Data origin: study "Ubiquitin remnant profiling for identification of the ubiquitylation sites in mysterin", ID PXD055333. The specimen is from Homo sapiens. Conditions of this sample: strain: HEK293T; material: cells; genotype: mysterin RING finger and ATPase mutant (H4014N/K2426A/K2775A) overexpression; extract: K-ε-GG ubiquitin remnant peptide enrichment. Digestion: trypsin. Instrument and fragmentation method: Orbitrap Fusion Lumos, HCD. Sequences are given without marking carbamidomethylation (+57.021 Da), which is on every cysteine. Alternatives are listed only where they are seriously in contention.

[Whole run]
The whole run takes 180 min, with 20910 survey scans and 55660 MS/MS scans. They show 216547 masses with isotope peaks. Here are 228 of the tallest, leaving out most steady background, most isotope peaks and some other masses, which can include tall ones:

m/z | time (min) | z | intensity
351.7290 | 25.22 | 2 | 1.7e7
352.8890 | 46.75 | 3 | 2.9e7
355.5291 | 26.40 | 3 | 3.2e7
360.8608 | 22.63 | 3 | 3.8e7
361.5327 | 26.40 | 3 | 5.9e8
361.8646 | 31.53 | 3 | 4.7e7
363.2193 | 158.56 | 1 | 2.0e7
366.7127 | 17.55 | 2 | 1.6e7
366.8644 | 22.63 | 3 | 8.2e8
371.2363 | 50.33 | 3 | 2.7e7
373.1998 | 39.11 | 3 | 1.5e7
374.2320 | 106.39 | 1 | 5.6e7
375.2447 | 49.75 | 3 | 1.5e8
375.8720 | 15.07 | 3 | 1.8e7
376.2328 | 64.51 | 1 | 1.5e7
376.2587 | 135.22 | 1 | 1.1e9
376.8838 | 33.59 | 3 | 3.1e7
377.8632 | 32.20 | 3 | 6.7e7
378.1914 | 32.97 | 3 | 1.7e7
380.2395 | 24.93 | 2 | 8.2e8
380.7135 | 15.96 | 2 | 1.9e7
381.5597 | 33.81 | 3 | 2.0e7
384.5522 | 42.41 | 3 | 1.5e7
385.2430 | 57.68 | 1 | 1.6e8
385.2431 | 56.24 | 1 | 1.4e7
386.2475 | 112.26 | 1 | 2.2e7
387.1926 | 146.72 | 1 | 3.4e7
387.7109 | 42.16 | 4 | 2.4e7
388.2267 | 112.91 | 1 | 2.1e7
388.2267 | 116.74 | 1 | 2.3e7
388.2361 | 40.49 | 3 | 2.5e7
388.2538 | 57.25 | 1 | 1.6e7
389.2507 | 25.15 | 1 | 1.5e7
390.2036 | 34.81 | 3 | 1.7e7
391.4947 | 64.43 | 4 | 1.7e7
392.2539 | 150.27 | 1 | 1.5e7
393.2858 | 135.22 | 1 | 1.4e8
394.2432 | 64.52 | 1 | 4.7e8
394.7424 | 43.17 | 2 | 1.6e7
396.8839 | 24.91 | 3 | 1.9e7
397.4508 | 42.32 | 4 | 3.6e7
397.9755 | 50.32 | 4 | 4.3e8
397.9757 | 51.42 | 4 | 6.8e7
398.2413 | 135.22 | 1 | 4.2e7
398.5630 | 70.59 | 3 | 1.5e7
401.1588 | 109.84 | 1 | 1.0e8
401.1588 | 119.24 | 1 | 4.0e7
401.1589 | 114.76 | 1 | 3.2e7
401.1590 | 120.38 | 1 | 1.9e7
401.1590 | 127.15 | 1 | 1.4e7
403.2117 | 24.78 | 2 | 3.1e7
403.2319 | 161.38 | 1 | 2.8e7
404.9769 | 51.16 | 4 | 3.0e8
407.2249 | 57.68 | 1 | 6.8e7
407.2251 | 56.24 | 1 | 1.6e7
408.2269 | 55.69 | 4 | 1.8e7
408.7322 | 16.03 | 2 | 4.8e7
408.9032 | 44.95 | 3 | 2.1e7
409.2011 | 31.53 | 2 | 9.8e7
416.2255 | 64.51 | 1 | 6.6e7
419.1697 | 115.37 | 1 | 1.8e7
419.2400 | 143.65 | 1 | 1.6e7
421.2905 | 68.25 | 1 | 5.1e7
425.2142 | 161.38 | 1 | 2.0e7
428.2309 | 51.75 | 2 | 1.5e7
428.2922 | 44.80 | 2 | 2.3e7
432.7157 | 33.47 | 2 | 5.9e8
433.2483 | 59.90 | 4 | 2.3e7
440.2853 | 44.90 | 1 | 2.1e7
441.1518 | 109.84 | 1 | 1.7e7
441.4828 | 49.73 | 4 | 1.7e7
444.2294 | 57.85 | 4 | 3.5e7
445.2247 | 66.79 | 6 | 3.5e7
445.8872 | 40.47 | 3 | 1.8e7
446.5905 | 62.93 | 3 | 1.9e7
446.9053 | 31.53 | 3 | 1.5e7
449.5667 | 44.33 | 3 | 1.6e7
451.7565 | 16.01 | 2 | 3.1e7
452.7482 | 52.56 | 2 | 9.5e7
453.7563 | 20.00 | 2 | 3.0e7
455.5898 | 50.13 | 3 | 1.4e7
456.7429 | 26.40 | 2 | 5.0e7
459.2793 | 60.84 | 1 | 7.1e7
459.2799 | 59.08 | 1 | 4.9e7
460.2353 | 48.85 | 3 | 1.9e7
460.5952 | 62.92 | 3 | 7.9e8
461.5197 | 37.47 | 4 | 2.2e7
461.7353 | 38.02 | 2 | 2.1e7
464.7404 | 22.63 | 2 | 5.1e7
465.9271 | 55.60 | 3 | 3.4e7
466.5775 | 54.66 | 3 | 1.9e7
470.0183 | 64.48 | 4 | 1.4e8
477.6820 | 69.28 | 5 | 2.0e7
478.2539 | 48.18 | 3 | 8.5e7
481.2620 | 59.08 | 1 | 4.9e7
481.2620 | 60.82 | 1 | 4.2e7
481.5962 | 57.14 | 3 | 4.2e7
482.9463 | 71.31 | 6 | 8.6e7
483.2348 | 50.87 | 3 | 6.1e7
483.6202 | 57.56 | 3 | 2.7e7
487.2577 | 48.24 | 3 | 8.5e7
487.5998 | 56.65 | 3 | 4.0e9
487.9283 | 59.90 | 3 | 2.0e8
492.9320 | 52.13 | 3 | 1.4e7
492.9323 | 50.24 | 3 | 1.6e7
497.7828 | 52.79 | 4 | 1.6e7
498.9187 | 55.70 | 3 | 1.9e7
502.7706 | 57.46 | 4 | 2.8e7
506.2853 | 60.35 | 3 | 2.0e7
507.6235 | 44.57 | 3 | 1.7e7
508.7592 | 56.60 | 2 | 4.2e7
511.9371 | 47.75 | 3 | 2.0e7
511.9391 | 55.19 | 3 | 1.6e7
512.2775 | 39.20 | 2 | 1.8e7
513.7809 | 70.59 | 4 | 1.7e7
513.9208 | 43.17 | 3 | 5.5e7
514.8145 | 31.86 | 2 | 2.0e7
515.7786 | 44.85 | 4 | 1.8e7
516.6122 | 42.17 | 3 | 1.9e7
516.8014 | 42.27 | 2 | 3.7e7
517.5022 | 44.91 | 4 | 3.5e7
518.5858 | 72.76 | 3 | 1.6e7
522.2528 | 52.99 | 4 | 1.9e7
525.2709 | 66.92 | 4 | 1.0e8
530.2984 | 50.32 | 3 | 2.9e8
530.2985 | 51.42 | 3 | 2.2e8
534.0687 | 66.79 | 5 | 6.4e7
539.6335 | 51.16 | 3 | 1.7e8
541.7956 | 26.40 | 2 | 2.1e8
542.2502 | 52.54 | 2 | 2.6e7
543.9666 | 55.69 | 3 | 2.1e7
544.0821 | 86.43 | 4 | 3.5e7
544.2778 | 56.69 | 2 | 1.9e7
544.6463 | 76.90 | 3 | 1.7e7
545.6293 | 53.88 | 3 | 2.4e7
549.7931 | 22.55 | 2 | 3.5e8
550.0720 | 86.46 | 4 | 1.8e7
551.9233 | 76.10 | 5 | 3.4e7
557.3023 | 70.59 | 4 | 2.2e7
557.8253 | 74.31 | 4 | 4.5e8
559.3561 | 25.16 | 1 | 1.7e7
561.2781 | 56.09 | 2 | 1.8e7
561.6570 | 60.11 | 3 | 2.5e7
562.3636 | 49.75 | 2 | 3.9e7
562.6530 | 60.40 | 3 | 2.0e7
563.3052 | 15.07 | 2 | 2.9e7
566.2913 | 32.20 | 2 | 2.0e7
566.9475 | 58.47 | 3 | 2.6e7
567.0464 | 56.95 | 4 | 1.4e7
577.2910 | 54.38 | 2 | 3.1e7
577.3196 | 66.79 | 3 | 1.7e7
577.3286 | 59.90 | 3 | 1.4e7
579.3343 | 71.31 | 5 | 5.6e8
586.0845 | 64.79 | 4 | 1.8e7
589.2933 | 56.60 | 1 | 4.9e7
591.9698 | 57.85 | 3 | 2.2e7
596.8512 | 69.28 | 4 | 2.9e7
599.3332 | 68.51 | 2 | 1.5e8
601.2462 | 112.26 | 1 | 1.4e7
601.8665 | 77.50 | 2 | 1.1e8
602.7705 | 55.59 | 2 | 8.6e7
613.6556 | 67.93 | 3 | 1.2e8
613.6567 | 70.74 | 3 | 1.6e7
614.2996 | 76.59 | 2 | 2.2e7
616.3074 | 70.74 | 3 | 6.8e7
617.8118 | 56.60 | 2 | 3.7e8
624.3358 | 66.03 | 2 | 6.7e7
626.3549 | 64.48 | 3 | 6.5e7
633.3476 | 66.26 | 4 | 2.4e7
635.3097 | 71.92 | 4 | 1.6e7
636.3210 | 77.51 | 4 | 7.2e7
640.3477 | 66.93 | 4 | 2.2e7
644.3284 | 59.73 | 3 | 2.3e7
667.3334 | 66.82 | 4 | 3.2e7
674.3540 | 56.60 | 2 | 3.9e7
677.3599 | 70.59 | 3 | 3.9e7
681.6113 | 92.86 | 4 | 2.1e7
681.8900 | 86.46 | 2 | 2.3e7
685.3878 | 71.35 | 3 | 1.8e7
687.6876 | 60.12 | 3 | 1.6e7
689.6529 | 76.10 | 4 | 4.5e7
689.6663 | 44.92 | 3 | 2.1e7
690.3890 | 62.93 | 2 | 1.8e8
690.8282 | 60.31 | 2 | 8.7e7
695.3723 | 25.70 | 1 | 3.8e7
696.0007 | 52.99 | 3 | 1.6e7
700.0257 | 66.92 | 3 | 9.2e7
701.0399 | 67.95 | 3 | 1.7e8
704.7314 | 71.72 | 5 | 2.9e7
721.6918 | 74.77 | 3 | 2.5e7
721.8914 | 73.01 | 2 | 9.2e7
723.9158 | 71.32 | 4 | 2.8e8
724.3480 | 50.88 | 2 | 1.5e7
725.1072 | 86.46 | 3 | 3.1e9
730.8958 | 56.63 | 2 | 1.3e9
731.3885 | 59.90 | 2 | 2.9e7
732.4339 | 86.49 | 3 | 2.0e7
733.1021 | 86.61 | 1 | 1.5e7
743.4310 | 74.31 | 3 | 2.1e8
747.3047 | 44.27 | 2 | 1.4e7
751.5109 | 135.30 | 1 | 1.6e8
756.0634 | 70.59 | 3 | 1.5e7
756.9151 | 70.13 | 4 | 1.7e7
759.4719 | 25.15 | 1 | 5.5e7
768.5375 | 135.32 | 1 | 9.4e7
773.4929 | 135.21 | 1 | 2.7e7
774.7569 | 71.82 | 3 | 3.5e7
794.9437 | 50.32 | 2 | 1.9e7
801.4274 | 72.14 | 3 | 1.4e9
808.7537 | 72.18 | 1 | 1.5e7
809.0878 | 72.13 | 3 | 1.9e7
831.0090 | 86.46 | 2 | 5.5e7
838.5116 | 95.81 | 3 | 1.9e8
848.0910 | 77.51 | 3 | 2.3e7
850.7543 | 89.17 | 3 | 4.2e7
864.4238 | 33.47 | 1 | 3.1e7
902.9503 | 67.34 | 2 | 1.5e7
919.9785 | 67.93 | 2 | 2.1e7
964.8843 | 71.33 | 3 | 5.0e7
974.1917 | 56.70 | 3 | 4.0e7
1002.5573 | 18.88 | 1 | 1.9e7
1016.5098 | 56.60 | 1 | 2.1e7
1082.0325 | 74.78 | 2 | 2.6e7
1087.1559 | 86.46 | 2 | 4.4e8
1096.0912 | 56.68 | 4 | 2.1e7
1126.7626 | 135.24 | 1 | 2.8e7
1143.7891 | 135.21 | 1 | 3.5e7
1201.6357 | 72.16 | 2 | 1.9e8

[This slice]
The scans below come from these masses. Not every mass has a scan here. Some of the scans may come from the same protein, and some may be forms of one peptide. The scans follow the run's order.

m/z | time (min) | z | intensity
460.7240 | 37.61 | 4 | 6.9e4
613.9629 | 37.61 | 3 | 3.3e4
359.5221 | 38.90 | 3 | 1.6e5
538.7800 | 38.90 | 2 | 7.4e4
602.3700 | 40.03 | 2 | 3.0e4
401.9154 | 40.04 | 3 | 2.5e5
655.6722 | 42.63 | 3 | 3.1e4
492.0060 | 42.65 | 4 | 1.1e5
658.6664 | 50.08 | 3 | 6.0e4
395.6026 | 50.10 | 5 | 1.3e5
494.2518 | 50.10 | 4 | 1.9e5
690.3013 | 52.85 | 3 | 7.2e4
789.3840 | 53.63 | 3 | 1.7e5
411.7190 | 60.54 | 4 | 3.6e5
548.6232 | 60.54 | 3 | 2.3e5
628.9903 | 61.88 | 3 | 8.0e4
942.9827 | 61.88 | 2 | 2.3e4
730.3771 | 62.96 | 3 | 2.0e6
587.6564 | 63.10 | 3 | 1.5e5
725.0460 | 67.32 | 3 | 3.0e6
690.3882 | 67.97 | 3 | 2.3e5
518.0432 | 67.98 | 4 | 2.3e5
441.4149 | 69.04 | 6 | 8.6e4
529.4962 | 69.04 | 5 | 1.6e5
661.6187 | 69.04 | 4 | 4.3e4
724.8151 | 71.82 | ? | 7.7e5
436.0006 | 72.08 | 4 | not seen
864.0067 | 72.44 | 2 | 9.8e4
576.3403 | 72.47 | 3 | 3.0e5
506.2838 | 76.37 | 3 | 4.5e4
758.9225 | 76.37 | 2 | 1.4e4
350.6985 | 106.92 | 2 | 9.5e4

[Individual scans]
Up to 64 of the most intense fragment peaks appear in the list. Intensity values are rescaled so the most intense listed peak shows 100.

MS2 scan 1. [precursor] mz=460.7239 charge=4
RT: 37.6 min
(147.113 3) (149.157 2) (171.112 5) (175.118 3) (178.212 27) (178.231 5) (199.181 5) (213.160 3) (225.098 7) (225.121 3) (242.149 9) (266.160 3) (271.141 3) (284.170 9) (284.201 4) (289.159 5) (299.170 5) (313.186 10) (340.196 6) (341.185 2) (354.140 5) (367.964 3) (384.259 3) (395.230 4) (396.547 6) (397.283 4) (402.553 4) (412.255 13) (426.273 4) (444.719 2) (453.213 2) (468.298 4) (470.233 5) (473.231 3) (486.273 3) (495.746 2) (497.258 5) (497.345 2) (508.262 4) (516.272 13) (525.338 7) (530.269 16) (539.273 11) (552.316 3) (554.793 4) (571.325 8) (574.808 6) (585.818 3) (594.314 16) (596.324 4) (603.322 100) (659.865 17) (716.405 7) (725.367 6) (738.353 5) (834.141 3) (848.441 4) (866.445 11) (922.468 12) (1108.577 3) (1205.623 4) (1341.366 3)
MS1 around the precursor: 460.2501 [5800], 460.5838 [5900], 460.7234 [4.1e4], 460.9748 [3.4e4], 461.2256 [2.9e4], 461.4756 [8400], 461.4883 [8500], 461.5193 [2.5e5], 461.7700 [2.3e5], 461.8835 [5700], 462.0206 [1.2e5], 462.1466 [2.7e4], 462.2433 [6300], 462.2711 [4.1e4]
Shortlist:
- SHEVK[GG]AEGYEVAHGGR	90%
Source protein: Serine/threonine-protein phosphatase 5 (PPP5C, P53041)
Ions assigned:
m/z 175.118: y1+
m/z 289.159: y3+
m/z 497.258: y5+
m/z 596.324: y6+
m/z 725.367: y7+
m/z 444.719: y8++
m/z 473.231: y9++
m/z 225.098: b2+
m/z 354.140: b3+
m/z 453.213: b4+

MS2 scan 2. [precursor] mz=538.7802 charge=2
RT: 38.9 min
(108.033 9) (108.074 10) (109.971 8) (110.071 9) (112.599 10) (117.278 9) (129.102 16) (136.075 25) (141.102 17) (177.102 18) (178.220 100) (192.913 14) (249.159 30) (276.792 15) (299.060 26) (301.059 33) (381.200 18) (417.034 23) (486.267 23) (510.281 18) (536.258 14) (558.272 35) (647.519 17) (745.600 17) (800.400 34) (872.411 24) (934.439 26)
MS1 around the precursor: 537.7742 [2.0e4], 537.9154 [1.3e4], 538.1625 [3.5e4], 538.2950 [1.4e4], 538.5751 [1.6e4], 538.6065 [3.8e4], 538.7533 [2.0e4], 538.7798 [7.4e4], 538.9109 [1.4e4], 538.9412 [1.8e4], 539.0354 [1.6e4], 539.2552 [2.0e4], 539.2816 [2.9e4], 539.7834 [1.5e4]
Shortlist:
- YIK[GG]GYYR	90%
Source protein: Serine/threonine-protein phosphatase 5 (PPP5C, P53041)
Ions assigned:
m/z 558.272: y4+
m/z 800.400: y5+
m/z 249.159: a2+
m/z 136.075: Imm-Y

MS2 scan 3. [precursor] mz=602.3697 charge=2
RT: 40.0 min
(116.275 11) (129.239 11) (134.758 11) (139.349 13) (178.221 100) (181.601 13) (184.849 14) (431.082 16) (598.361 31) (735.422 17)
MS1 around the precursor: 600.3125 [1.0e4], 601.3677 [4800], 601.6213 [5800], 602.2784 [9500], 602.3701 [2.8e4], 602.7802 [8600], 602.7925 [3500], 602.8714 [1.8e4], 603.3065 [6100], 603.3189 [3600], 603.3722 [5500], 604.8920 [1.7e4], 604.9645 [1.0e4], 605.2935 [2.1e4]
Shortlist:
- LLK[GG]HPNIVR	90%
Source protein: Calcium/calmodulin-dependent protein kinase type II subunit delta (CAMK2D, Q13557) (or a close relative)
Ions assigned:
m/z 598.361: y5+
m/z 735.422: y6+

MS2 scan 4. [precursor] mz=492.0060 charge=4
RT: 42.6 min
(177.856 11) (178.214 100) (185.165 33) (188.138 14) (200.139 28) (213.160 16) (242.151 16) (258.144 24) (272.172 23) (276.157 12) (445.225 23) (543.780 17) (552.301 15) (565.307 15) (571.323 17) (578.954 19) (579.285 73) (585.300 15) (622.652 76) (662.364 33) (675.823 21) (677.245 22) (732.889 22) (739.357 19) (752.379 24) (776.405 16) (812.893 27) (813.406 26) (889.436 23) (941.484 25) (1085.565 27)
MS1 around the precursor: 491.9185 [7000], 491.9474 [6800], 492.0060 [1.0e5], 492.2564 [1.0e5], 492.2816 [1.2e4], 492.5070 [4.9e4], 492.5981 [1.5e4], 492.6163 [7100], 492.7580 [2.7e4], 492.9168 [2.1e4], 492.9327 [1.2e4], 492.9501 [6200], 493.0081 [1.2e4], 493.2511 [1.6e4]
Shortlist:
- VLQCHK[GG]PVHAEYLEK	99%
Source protein: Diphosphoinositol polyphosphate phosphohydrolase 3-alpha (NUDT10, Q8NFP7) (or a close relative)
Ions assigned:
m/z 276.157: y2+
m/z 552.301: y4+
m/z 752.379: y6+
m/z 889.436: y7+
m/z 445.225: y7++
m/z 1085.565: y9+
m/z 732.889: y11++
m/z 812.893: y12++
m/z 622.652: y14+++
m/z 213.160: b2+
m/z 258.144: y2-H2O+
m/z 185.165: a2+

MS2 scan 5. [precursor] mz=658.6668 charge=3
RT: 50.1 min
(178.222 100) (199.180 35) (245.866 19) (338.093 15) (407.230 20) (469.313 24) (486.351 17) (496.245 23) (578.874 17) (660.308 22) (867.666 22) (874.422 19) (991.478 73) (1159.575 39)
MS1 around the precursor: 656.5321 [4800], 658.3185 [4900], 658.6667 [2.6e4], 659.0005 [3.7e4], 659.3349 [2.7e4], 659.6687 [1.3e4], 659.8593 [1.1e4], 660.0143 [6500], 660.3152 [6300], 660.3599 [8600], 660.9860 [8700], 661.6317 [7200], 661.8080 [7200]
Shortlist:
- LLK[GG]WCPAPDCHHVVK	90%
Source protein: E3 ubiquitin-protein ligase ARIH1 (ARIH1, Q9Y4X5)
Ions assigned:
m/z 991.478: y8+
m/z 496.245: y8++
m/z 1159.575: y10+
m/z 660.308: y11++
m/z 874.422: y13++
m/z 469.313: b3+
m/z 199.180: a2+

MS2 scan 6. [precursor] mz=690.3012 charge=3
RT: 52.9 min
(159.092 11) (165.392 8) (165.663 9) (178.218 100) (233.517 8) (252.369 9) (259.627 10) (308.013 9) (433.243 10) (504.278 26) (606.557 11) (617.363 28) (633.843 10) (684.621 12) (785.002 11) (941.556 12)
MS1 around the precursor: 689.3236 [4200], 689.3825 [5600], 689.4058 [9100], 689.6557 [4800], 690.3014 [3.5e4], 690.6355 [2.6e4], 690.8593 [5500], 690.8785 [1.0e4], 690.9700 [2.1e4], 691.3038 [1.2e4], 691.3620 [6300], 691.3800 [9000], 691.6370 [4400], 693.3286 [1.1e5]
Shortlist:
- K[GG]CDDDSETSNWIAANTK	60%
Source protein: E3 ubiquitin-protein ligase ARIH1 (ARIH1, Q9Y4X5), if the peptide is right
Ions assigned:
m/z 433.243: y4+
m/z 504.278: y5+
m/z 617.363: y6+
m/z 684.621: precursor-NH3+++
m/z 159.092: Imm-W

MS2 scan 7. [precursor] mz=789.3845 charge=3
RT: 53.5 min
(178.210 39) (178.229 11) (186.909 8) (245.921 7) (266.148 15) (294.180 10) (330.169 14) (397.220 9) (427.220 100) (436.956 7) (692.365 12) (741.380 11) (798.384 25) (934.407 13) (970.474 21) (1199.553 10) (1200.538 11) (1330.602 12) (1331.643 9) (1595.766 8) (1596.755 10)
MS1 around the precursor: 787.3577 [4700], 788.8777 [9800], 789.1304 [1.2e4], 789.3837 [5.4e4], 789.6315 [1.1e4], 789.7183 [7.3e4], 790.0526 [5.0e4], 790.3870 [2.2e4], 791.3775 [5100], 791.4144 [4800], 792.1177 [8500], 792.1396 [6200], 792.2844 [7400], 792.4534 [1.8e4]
Shortlist:
- GSSLPGK[GG]PTSPHNGQDPPAPPVD	60%
Source protein: Small integral membrane protein 14 (SMIM14, Q96QK8), if the peptide is right
Ions assigned:
m/z 330.169: y3+
m/z 427.220: y4+
m/z 692.365: y7+
m/z 741.380: b7+
m/z 970.474: b19++
m/z 294.180: internal PPV
m/z 397.220: internal PGK[GG]

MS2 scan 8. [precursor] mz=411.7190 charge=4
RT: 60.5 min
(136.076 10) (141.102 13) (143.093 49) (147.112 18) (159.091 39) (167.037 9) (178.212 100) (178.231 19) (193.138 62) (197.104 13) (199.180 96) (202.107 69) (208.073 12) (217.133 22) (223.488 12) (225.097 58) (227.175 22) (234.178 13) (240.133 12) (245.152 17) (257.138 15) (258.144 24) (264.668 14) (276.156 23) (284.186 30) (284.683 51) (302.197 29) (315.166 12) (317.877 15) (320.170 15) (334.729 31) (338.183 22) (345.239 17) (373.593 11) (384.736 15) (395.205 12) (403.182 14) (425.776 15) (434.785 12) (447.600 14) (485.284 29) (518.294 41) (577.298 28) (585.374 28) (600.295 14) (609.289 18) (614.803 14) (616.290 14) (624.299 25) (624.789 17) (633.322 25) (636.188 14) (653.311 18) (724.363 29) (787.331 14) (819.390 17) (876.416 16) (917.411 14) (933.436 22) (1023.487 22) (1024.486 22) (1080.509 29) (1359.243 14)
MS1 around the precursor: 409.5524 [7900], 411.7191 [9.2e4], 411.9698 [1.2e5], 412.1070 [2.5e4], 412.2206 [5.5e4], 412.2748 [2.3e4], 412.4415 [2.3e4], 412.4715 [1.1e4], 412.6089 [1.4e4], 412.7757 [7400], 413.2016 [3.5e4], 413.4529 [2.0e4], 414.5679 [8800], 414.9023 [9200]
Shortlist:
- ILLSHFNWDK[GG]EK	99%
Source protein: E3 ubiquitin-protein ligase ARIH1 (ARIH1, Q9Y4X5)
Ions assigned:
m/z 147.112: y1+
m/z 276.156: y2+
m/z 518.294: y3+
m/z 633.322: y4+
m/z 819.390: y5+
m/z 933.436: y6+
m/z 1080.509: y7+
m/z 609.289: y8++
m/z 227.175: b2+
m/z 258.144: y2-H2O+
m/z 616.290: y4-NH3+
m/z 199.180: a2+
m/z 320.170: internal LSH-H2O
m/z 338.183: internal LSH
m/z 159.091: Imm-W

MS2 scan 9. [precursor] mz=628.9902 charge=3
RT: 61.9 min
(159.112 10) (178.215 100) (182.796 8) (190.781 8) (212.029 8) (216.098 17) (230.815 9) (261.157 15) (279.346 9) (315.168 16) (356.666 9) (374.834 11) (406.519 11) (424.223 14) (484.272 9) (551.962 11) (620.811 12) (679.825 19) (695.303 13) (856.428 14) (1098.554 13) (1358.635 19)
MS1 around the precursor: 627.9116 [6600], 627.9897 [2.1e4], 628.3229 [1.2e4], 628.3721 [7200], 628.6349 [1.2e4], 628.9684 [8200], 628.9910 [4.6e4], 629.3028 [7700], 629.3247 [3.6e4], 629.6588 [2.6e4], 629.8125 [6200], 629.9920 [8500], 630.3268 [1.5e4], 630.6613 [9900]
Shortlist:
- VSQVIMEK[GG]STMLYNK	90%
Source protein: PC4 and SFRS1-interacting protein (PSIP1, O75475)
Ions assigned:
m/z 261.157: y2+
m/z 424.223: y3+
m/z 856.428: y7+
m/z 1098.554: y8+
m/z 1358.635: y10+
m/z 679.825: y10++
m/z 315.168: b3+
m/z 159.112: a2+

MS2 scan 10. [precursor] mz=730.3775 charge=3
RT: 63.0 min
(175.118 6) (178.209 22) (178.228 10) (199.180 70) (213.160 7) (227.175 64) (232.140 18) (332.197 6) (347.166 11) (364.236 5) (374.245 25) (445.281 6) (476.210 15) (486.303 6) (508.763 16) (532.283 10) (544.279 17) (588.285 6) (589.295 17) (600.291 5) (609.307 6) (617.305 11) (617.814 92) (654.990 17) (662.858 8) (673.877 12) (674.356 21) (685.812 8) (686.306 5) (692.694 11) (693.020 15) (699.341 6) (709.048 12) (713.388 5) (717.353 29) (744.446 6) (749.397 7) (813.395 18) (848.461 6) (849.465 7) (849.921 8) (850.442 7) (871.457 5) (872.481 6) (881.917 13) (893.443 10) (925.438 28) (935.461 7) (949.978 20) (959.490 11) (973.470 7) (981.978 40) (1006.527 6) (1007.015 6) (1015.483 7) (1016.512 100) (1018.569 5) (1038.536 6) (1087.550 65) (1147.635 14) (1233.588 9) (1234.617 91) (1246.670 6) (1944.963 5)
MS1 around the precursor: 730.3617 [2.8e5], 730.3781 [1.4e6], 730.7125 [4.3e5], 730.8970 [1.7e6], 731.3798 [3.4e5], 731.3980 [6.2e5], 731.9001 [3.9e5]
Shortlist:
- ILLSHFNWDKEK[GG]LM[Oxidation]ER	95%
Source protein: E3 ubiquitin-protein ligase ARIH1 (ARIH1, Q9Y4X5)
Ions assigned:
m/z 175.118: y1+
m/z 935.461: y6+
m/z 532.283: y7++
m/z 813.395: y11++
m/z 881.917: y12++
m/z 925.438: y13++
m/z 981.978: y14++
m/z 654.990: y14+++
m/z 1038.536: y15++
m/z 227.175: b2+
m/z 849.921: y12-CH4SO++
m/z 893.443: y13-CH4SO++
m/z 1944.963: y14-H2O+
m/z 949.978: y14-CH4SO++
m/z 973.470: y14-NH3++
m/z 1006.527: y15-CH4SO++
m/z 199.180: a2+
m/z 709.048: precursor-CH4SO+++

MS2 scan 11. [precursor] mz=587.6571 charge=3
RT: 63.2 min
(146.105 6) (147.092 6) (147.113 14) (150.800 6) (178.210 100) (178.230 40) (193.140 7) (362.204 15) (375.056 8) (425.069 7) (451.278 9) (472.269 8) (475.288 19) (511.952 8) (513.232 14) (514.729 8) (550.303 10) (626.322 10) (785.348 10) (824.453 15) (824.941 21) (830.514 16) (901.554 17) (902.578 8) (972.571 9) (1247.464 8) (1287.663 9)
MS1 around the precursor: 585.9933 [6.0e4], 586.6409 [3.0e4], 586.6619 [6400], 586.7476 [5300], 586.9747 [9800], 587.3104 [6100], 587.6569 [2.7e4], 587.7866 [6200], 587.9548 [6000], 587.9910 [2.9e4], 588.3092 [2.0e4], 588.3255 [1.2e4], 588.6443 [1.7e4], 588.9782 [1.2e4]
Shortlist:
- IPTGQEYAAK[GG]IINTK	99%
Source protein: Calcium/calmodulin-dependent protein kinase type II subunit delta (CAMK2D, Q13557)
Ions assigned:
m/z 147.113: y1+
m/z 362.204: y3+
m/z 475.288: y4+
m/z 830.514: y6+
m/z 901.554: y7+
m/z 451.278: y7++
m/z 972.571: y8+
m/z 824.453: y14++
m/z 626.322: b6+
m/z 513.232: internal PTGQE

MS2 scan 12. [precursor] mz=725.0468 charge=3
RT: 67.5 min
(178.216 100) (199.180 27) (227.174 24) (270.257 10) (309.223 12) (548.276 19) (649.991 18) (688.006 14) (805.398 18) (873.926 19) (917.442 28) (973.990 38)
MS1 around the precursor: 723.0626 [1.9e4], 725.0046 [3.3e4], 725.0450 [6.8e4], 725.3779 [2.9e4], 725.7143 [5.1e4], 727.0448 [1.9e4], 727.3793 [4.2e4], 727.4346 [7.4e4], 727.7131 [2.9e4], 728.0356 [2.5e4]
Shortlist:
- ILLSHFNWDKEK[GG]LMER	45%
- ILLSHFNWDK[GG]EKLMER	45%
Source protein: E3 ubiquitin-protein ligase ARIH1 (ARIH1, Q9Y4X5)
Ions assigned (first sequence):
m/z 548.276: y4+
m/z 805.398: y11++
m/z 873.926: y12++
m/z 917.442: y13++
m/z 973.990: y14++
m/z 227.174: b2+
m/z 199.180: a2+

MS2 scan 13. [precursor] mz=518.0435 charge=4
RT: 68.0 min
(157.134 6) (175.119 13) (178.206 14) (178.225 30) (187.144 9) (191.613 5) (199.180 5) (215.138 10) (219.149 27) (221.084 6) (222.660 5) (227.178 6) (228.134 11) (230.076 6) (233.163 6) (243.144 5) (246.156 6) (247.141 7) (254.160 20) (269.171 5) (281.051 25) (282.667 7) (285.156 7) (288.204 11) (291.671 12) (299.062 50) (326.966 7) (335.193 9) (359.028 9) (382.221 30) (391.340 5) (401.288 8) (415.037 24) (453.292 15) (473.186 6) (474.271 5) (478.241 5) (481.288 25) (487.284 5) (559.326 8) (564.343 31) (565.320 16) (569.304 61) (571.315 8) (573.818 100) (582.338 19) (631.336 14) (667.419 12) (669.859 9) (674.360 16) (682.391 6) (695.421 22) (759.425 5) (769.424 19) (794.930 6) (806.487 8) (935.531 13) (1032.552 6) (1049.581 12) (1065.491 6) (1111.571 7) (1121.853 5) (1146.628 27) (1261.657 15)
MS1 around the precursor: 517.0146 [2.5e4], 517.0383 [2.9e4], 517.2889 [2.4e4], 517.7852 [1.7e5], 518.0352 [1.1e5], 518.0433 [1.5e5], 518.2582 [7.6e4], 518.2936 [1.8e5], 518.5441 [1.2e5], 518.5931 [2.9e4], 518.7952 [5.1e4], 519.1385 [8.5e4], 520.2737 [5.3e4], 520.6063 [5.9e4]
Shortlist:
- RPQVTLLDPNEK[GG]YLLR	99%
Source protein: NADH-cytochrome b5 reductase 1 (CYB5R1, Q9UHQ9)
Ions assigned:
m/z 175.119: y1+
m/z 288.204: y2+
m/z 401.288: y3+
m/z 806.487: y5+
m/z 935.531: y6+
m/z 1049.581: y7+
m/z 1146.628: y8+
m/z 573.818: y8++
m/z 1261.657: y9+
m/z 631.336: y9++
m/z 794.930: y12++
m/z 254.160: b2+
m/z 382.221: b3+
m/z 191.613: b3++
m/z 481.288: b4+
m/z 582.338: b5+
m/z 291.671: b5++
m/z 695.421: b6+
m/z 1032.552: y7-NH3+
m/z 282.667: b5-H2O++
m/z 453.292: a4+
m/z 187.144: internal TL-CO
m/z 199.180: internal LL-CO
m/z 215.138: internal TL
m/z 227.178: internal LL
m/z 228.134: internal QV

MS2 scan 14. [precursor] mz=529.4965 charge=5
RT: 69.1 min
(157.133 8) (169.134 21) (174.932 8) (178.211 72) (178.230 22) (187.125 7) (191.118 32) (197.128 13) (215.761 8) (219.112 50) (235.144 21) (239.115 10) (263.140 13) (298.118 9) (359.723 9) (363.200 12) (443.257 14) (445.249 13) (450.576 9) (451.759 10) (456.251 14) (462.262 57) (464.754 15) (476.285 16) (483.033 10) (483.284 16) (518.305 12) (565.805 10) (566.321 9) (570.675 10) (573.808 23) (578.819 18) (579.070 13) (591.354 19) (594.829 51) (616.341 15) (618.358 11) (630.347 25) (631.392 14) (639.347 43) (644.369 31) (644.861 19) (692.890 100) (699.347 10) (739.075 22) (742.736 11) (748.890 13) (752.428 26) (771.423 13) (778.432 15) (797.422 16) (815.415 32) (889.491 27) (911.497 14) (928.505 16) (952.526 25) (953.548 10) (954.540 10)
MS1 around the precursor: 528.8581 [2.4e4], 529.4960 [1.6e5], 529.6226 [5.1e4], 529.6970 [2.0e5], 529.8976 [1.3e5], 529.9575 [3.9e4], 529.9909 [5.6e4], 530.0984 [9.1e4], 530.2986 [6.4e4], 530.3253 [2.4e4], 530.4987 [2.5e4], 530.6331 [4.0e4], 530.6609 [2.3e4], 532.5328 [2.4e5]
Shortlist:
- FALPTAHHTLGLPVGK[GG]HIYLSTR	99%
Source protein: NADH-cytochrome b5 reductase 1 (CYB5R1, Q9UHQ9)
Ions assigned:
m/z 363.200: y3+
m/z 476.285: y4+
m/z 639.347: y5+
m/z 752.428: y6+
m/z 889.491: y7+
m/z 445.249: y7++
m/z 566.321: y8++
m/z 594.829: y9++
m/z 644.369: y10++
m/z 692.890: y11++
m/z 462.262: y11+++
m/z 953.548: y16++
m/z 739.075: y19+++
m/z 771.423: y20+++
m/z 219.112: b2+
m/z 573.808: b11++
m/z 630.347: b12++
m/z 191.118: a2+
m/z 169.134: internal PV-CO
m/z 197.128: internal PV
m/z 239.115: internal HT

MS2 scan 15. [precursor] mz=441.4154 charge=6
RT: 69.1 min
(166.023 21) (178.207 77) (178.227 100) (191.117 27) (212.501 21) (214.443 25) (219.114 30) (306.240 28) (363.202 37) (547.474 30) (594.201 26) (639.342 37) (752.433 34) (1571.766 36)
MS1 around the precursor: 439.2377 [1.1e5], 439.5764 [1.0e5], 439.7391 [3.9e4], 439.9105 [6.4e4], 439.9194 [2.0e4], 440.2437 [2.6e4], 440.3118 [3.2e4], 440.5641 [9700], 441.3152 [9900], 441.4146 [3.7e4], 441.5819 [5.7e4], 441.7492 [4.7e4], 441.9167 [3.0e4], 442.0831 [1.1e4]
Same neutral mass as scan 14, at another charge and at about the same time. Recurring here: scan 14's b2+, y3+, y5+ and y6+.
Shortlist:
- FALPTAHHTLGLPVGK[GG]HIYLSTR	60%
Source protein: NADH-cytochrome b5 reductase 1 (CYB5R1, Q9UHQ9), if the peptide is right
Ions assigned:
m/z 363.202: y3+
m/z 639.342: y5+
m/z 752.433: y6+
m/z 219.114: b2+
m/z 191.117: a2+

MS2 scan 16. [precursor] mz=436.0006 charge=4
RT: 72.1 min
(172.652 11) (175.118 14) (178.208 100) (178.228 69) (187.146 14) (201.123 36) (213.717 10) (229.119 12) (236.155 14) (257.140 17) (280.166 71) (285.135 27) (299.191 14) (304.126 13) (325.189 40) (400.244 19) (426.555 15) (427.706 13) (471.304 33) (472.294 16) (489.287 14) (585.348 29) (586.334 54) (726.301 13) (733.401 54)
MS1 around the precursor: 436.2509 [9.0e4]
Shortlist:
- DLINK[GG]MLTINPAKR	90%
Source protein: Calcium/calmodulin-dependent protein kinase type II subunit delta (CAMK2D, Q13557)
Ions assigned:
m/z 175.118: y1+
m/z 471.304: y4+
m/z 236.155: y4++
m/z 585.348: y5+
m/z 400.244: y7++
m/z 229.119: b2+
m/z 201.123: a2+
m/z 325.189: internal INP

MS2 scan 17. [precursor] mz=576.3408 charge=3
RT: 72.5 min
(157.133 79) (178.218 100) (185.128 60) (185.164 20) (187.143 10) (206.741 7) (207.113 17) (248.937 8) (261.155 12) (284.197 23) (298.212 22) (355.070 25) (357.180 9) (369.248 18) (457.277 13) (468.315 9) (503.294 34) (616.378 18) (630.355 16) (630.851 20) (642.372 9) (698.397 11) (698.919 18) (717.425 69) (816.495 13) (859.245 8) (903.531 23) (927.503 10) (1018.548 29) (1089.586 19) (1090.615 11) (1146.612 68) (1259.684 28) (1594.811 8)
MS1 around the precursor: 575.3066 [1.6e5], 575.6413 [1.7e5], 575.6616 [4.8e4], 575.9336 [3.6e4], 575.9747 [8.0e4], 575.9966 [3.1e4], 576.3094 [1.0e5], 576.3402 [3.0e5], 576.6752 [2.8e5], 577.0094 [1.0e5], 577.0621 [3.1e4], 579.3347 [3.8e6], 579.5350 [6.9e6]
Shortlist:
- ALLAVIGADSVTLK[GG]NK	99%
Source protein: U3 small nucleolar RNA-associated protein 6 homolog (UTP6, Q9NYH9)
Ions assigned:
m/z 261.155: y2+
m/z 503.294: y3+
m/z 616.378: y4+
m/z 717.425: y5+
m/z 816.495: y6+
m/z 903.531: y7+
m/z 1018.548: y8+
m/z 1089.586: y9+
m/z 1146.612: y10+
m/z 1259.684: y11+
m/z 630.355: y11++
m/z 185.128: b2+
m/z 298.212: b3+
m/z 369.248: b4+
m/z 468.315: b5+
m/z 157.133: a2+
m/z 284.197: internal LAV
m/z 457.277: internal TLK[GG]
m/z 630.851: y11++ 13C

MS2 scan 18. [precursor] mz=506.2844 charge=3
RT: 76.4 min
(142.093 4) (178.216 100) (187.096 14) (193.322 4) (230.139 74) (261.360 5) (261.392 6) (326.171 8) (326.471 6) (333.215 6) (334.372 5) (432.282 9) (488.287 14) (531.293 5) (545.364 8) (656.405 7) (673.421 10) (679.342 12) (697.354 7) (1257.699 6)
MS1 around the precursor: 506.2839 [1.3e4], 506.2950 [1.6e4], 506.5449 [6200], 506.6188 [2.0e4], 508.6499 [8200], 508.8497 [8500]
Shortlist:
- EK[GG]PDIFQLVSVK	90%
Source protein: WD repeat-containing protein 75 (WDR75, Q8IWA0)
Ions assigned:
m/z 333.215: y3+
m/z 432.282: y4+
m/z 545.364: y5+
m/z 673.421: y6+
m/z 697.354: b5+
m/z 656.405: y6-NH3+
m/z 679.342: b5-H2O+

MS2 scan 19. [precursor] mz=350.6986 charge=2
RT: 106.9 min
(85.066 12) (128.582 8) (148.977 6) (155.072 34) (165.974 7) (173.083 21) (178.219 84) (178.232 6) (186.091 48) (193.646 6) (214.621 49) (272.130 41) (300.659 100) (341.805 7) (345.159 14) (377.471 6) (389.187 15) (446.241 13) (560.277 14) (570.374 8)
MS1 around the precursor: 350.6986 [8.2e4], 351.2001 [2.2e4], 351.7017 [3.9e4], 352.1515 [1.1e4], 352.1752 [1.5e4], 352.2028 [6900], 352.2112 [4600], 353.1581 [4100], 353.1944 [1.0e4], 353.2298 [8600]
Shortlist: not identified

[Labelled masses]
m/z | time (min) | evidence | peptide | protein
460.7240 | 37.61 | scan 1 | SHEVK[GG]AEGYEVAHGGR | PPP5C
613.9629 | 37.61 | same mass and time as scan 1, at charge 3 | SHEVK[GG]AEGYEVAHGGR | PPP5C
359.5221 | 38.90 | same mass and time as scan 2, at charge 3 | YIK[GG]GYYR | PPP5C
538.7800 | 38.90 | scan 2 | YIK[GG]GYYR | PPP5C
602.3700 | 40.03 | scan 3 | LLK[GG]HPNIVR | CAMK2D (or a close relative)
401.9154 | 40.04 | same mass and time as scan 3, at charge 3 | LLK[GG]HPNIVR | CAMK2D (or a close relative)
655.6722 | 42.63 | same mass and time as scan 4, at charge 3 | VLQCHK[GG]PVHAEYLEK | NUDT10 (or a close relative)
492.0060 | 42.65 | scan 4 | VLQCHK[GG]PVHAEYLEK | NUDT10 (or a close relative)
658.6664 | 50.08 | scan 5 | LLK[GG]WCPAPDCHHVVK | ARIH1
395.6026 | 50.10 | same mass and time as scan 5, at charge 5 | LLK[GG]WCPAPDCHHVVK | ARIH1
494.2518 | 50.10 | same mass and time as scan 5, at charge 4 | LLK[GG]WCPAPDCHHVVK | ARIH1
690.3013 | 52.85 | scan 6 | K[GG]CDDDSETSNWIAANTK (uncertain) | ARIH1, if the peptide is right
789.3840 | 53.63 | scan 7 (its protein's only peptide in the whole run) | GSSLPGK[GG]PTSPHNGQDPPAPPVD (uncertain) | SMIM14, if the peptide is right (rests on one peptide)
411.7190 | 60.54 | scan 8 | ILLSHFNWDK[GG]EK | ARIH1
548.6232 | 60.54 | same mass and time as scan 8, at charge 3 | ILLSHFNWDK[GG]EK | ARIH1
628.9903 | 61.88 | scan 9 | VSQVIMEK[GG]STMLYNK | PSIP1
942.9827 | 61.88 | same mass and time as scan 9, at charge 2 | VSQVIMEK[GG]STMLYNK | PSIP1
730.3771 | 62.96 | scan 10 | ILLSHFNWDKEK[GG]LM[Oxidation]ER | ARIH1
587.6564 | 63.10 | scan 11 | IPTGQEYAAK[GG]IINTK | CAMK2D
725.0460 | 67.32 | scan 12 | ILLSHFNWDKEK[GG]LMER (site uncertain) | ARIH1
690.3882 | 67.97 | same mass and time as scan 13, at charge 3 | RPQVTLLDPNEK[GG]YLLR | CYB5R1
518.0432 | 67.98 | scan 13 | RPQVTLLDPNEK[GG]YLLR | CYB5R1
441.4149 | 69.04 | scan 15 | FALPTAHHTLGLPVGK[GG]HIYLSTR (uncertain) | CYB5R1, if the peptide is right
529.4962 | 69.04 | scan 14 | FALPTAHHTLGLPVGK[GG]HIYLSTR | CYB5R1
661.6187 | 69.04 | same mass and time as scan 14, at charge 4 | FALPTAHHTLGLPVGK[GG]HIYLSTR | CYB5R1
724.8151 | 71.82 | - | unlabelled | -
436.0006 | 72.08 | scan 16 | DLINK[GG]MLTINPAKR | CAMK2D
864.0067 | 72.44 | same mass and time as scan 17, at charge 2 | ALLAVIGADSVTLK[GG]NK | UTP6
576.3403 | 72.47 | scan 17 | ALLAVIGADSVTLK[GG]NK | UTP6
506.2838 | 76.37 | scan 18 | EK[GG]PDIFQLVSVK | WDR75
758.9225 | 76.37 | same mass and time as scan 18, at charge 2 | EK[GG]PDIFQLVSVK | WDR75
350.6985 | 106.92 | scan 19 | unlabelled | -

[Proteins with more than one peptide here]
- Scans 1 and 2: 2 peptides of Serine/threonine-protein phosphatase 5 (PPP5C, P53041). These scans cover residues 95-101 and 426-441 of its 499 residues.
- Scans 3, 11 and 16: 3 peptides of Calcium/calmodulin-dependent protein kinase type II subunit delta (CAMK2D, Q13557). These scans cover residues 34-48, 67-75 and 247-260 of its 499 residues. 1 of the peptides could also come from a close relative.
- Scans 5, 8, 10 and 12: 3 peptides of E3 ubiquitin-protein ligase ARIH1 (ARIH1, Q9Y4X5). These scans cover residues 133-148 and 272-286 of its 557 residues. Scan 6 may belong here too.
- Scans 13 and 14: 2 peptides of NADH-cytochrome b5 reductase 1 (CYB5R1, Q9UHQ9). These scans cover residues 35-50 and 66-88 of its 305 residues. Scan 15 may belong here too.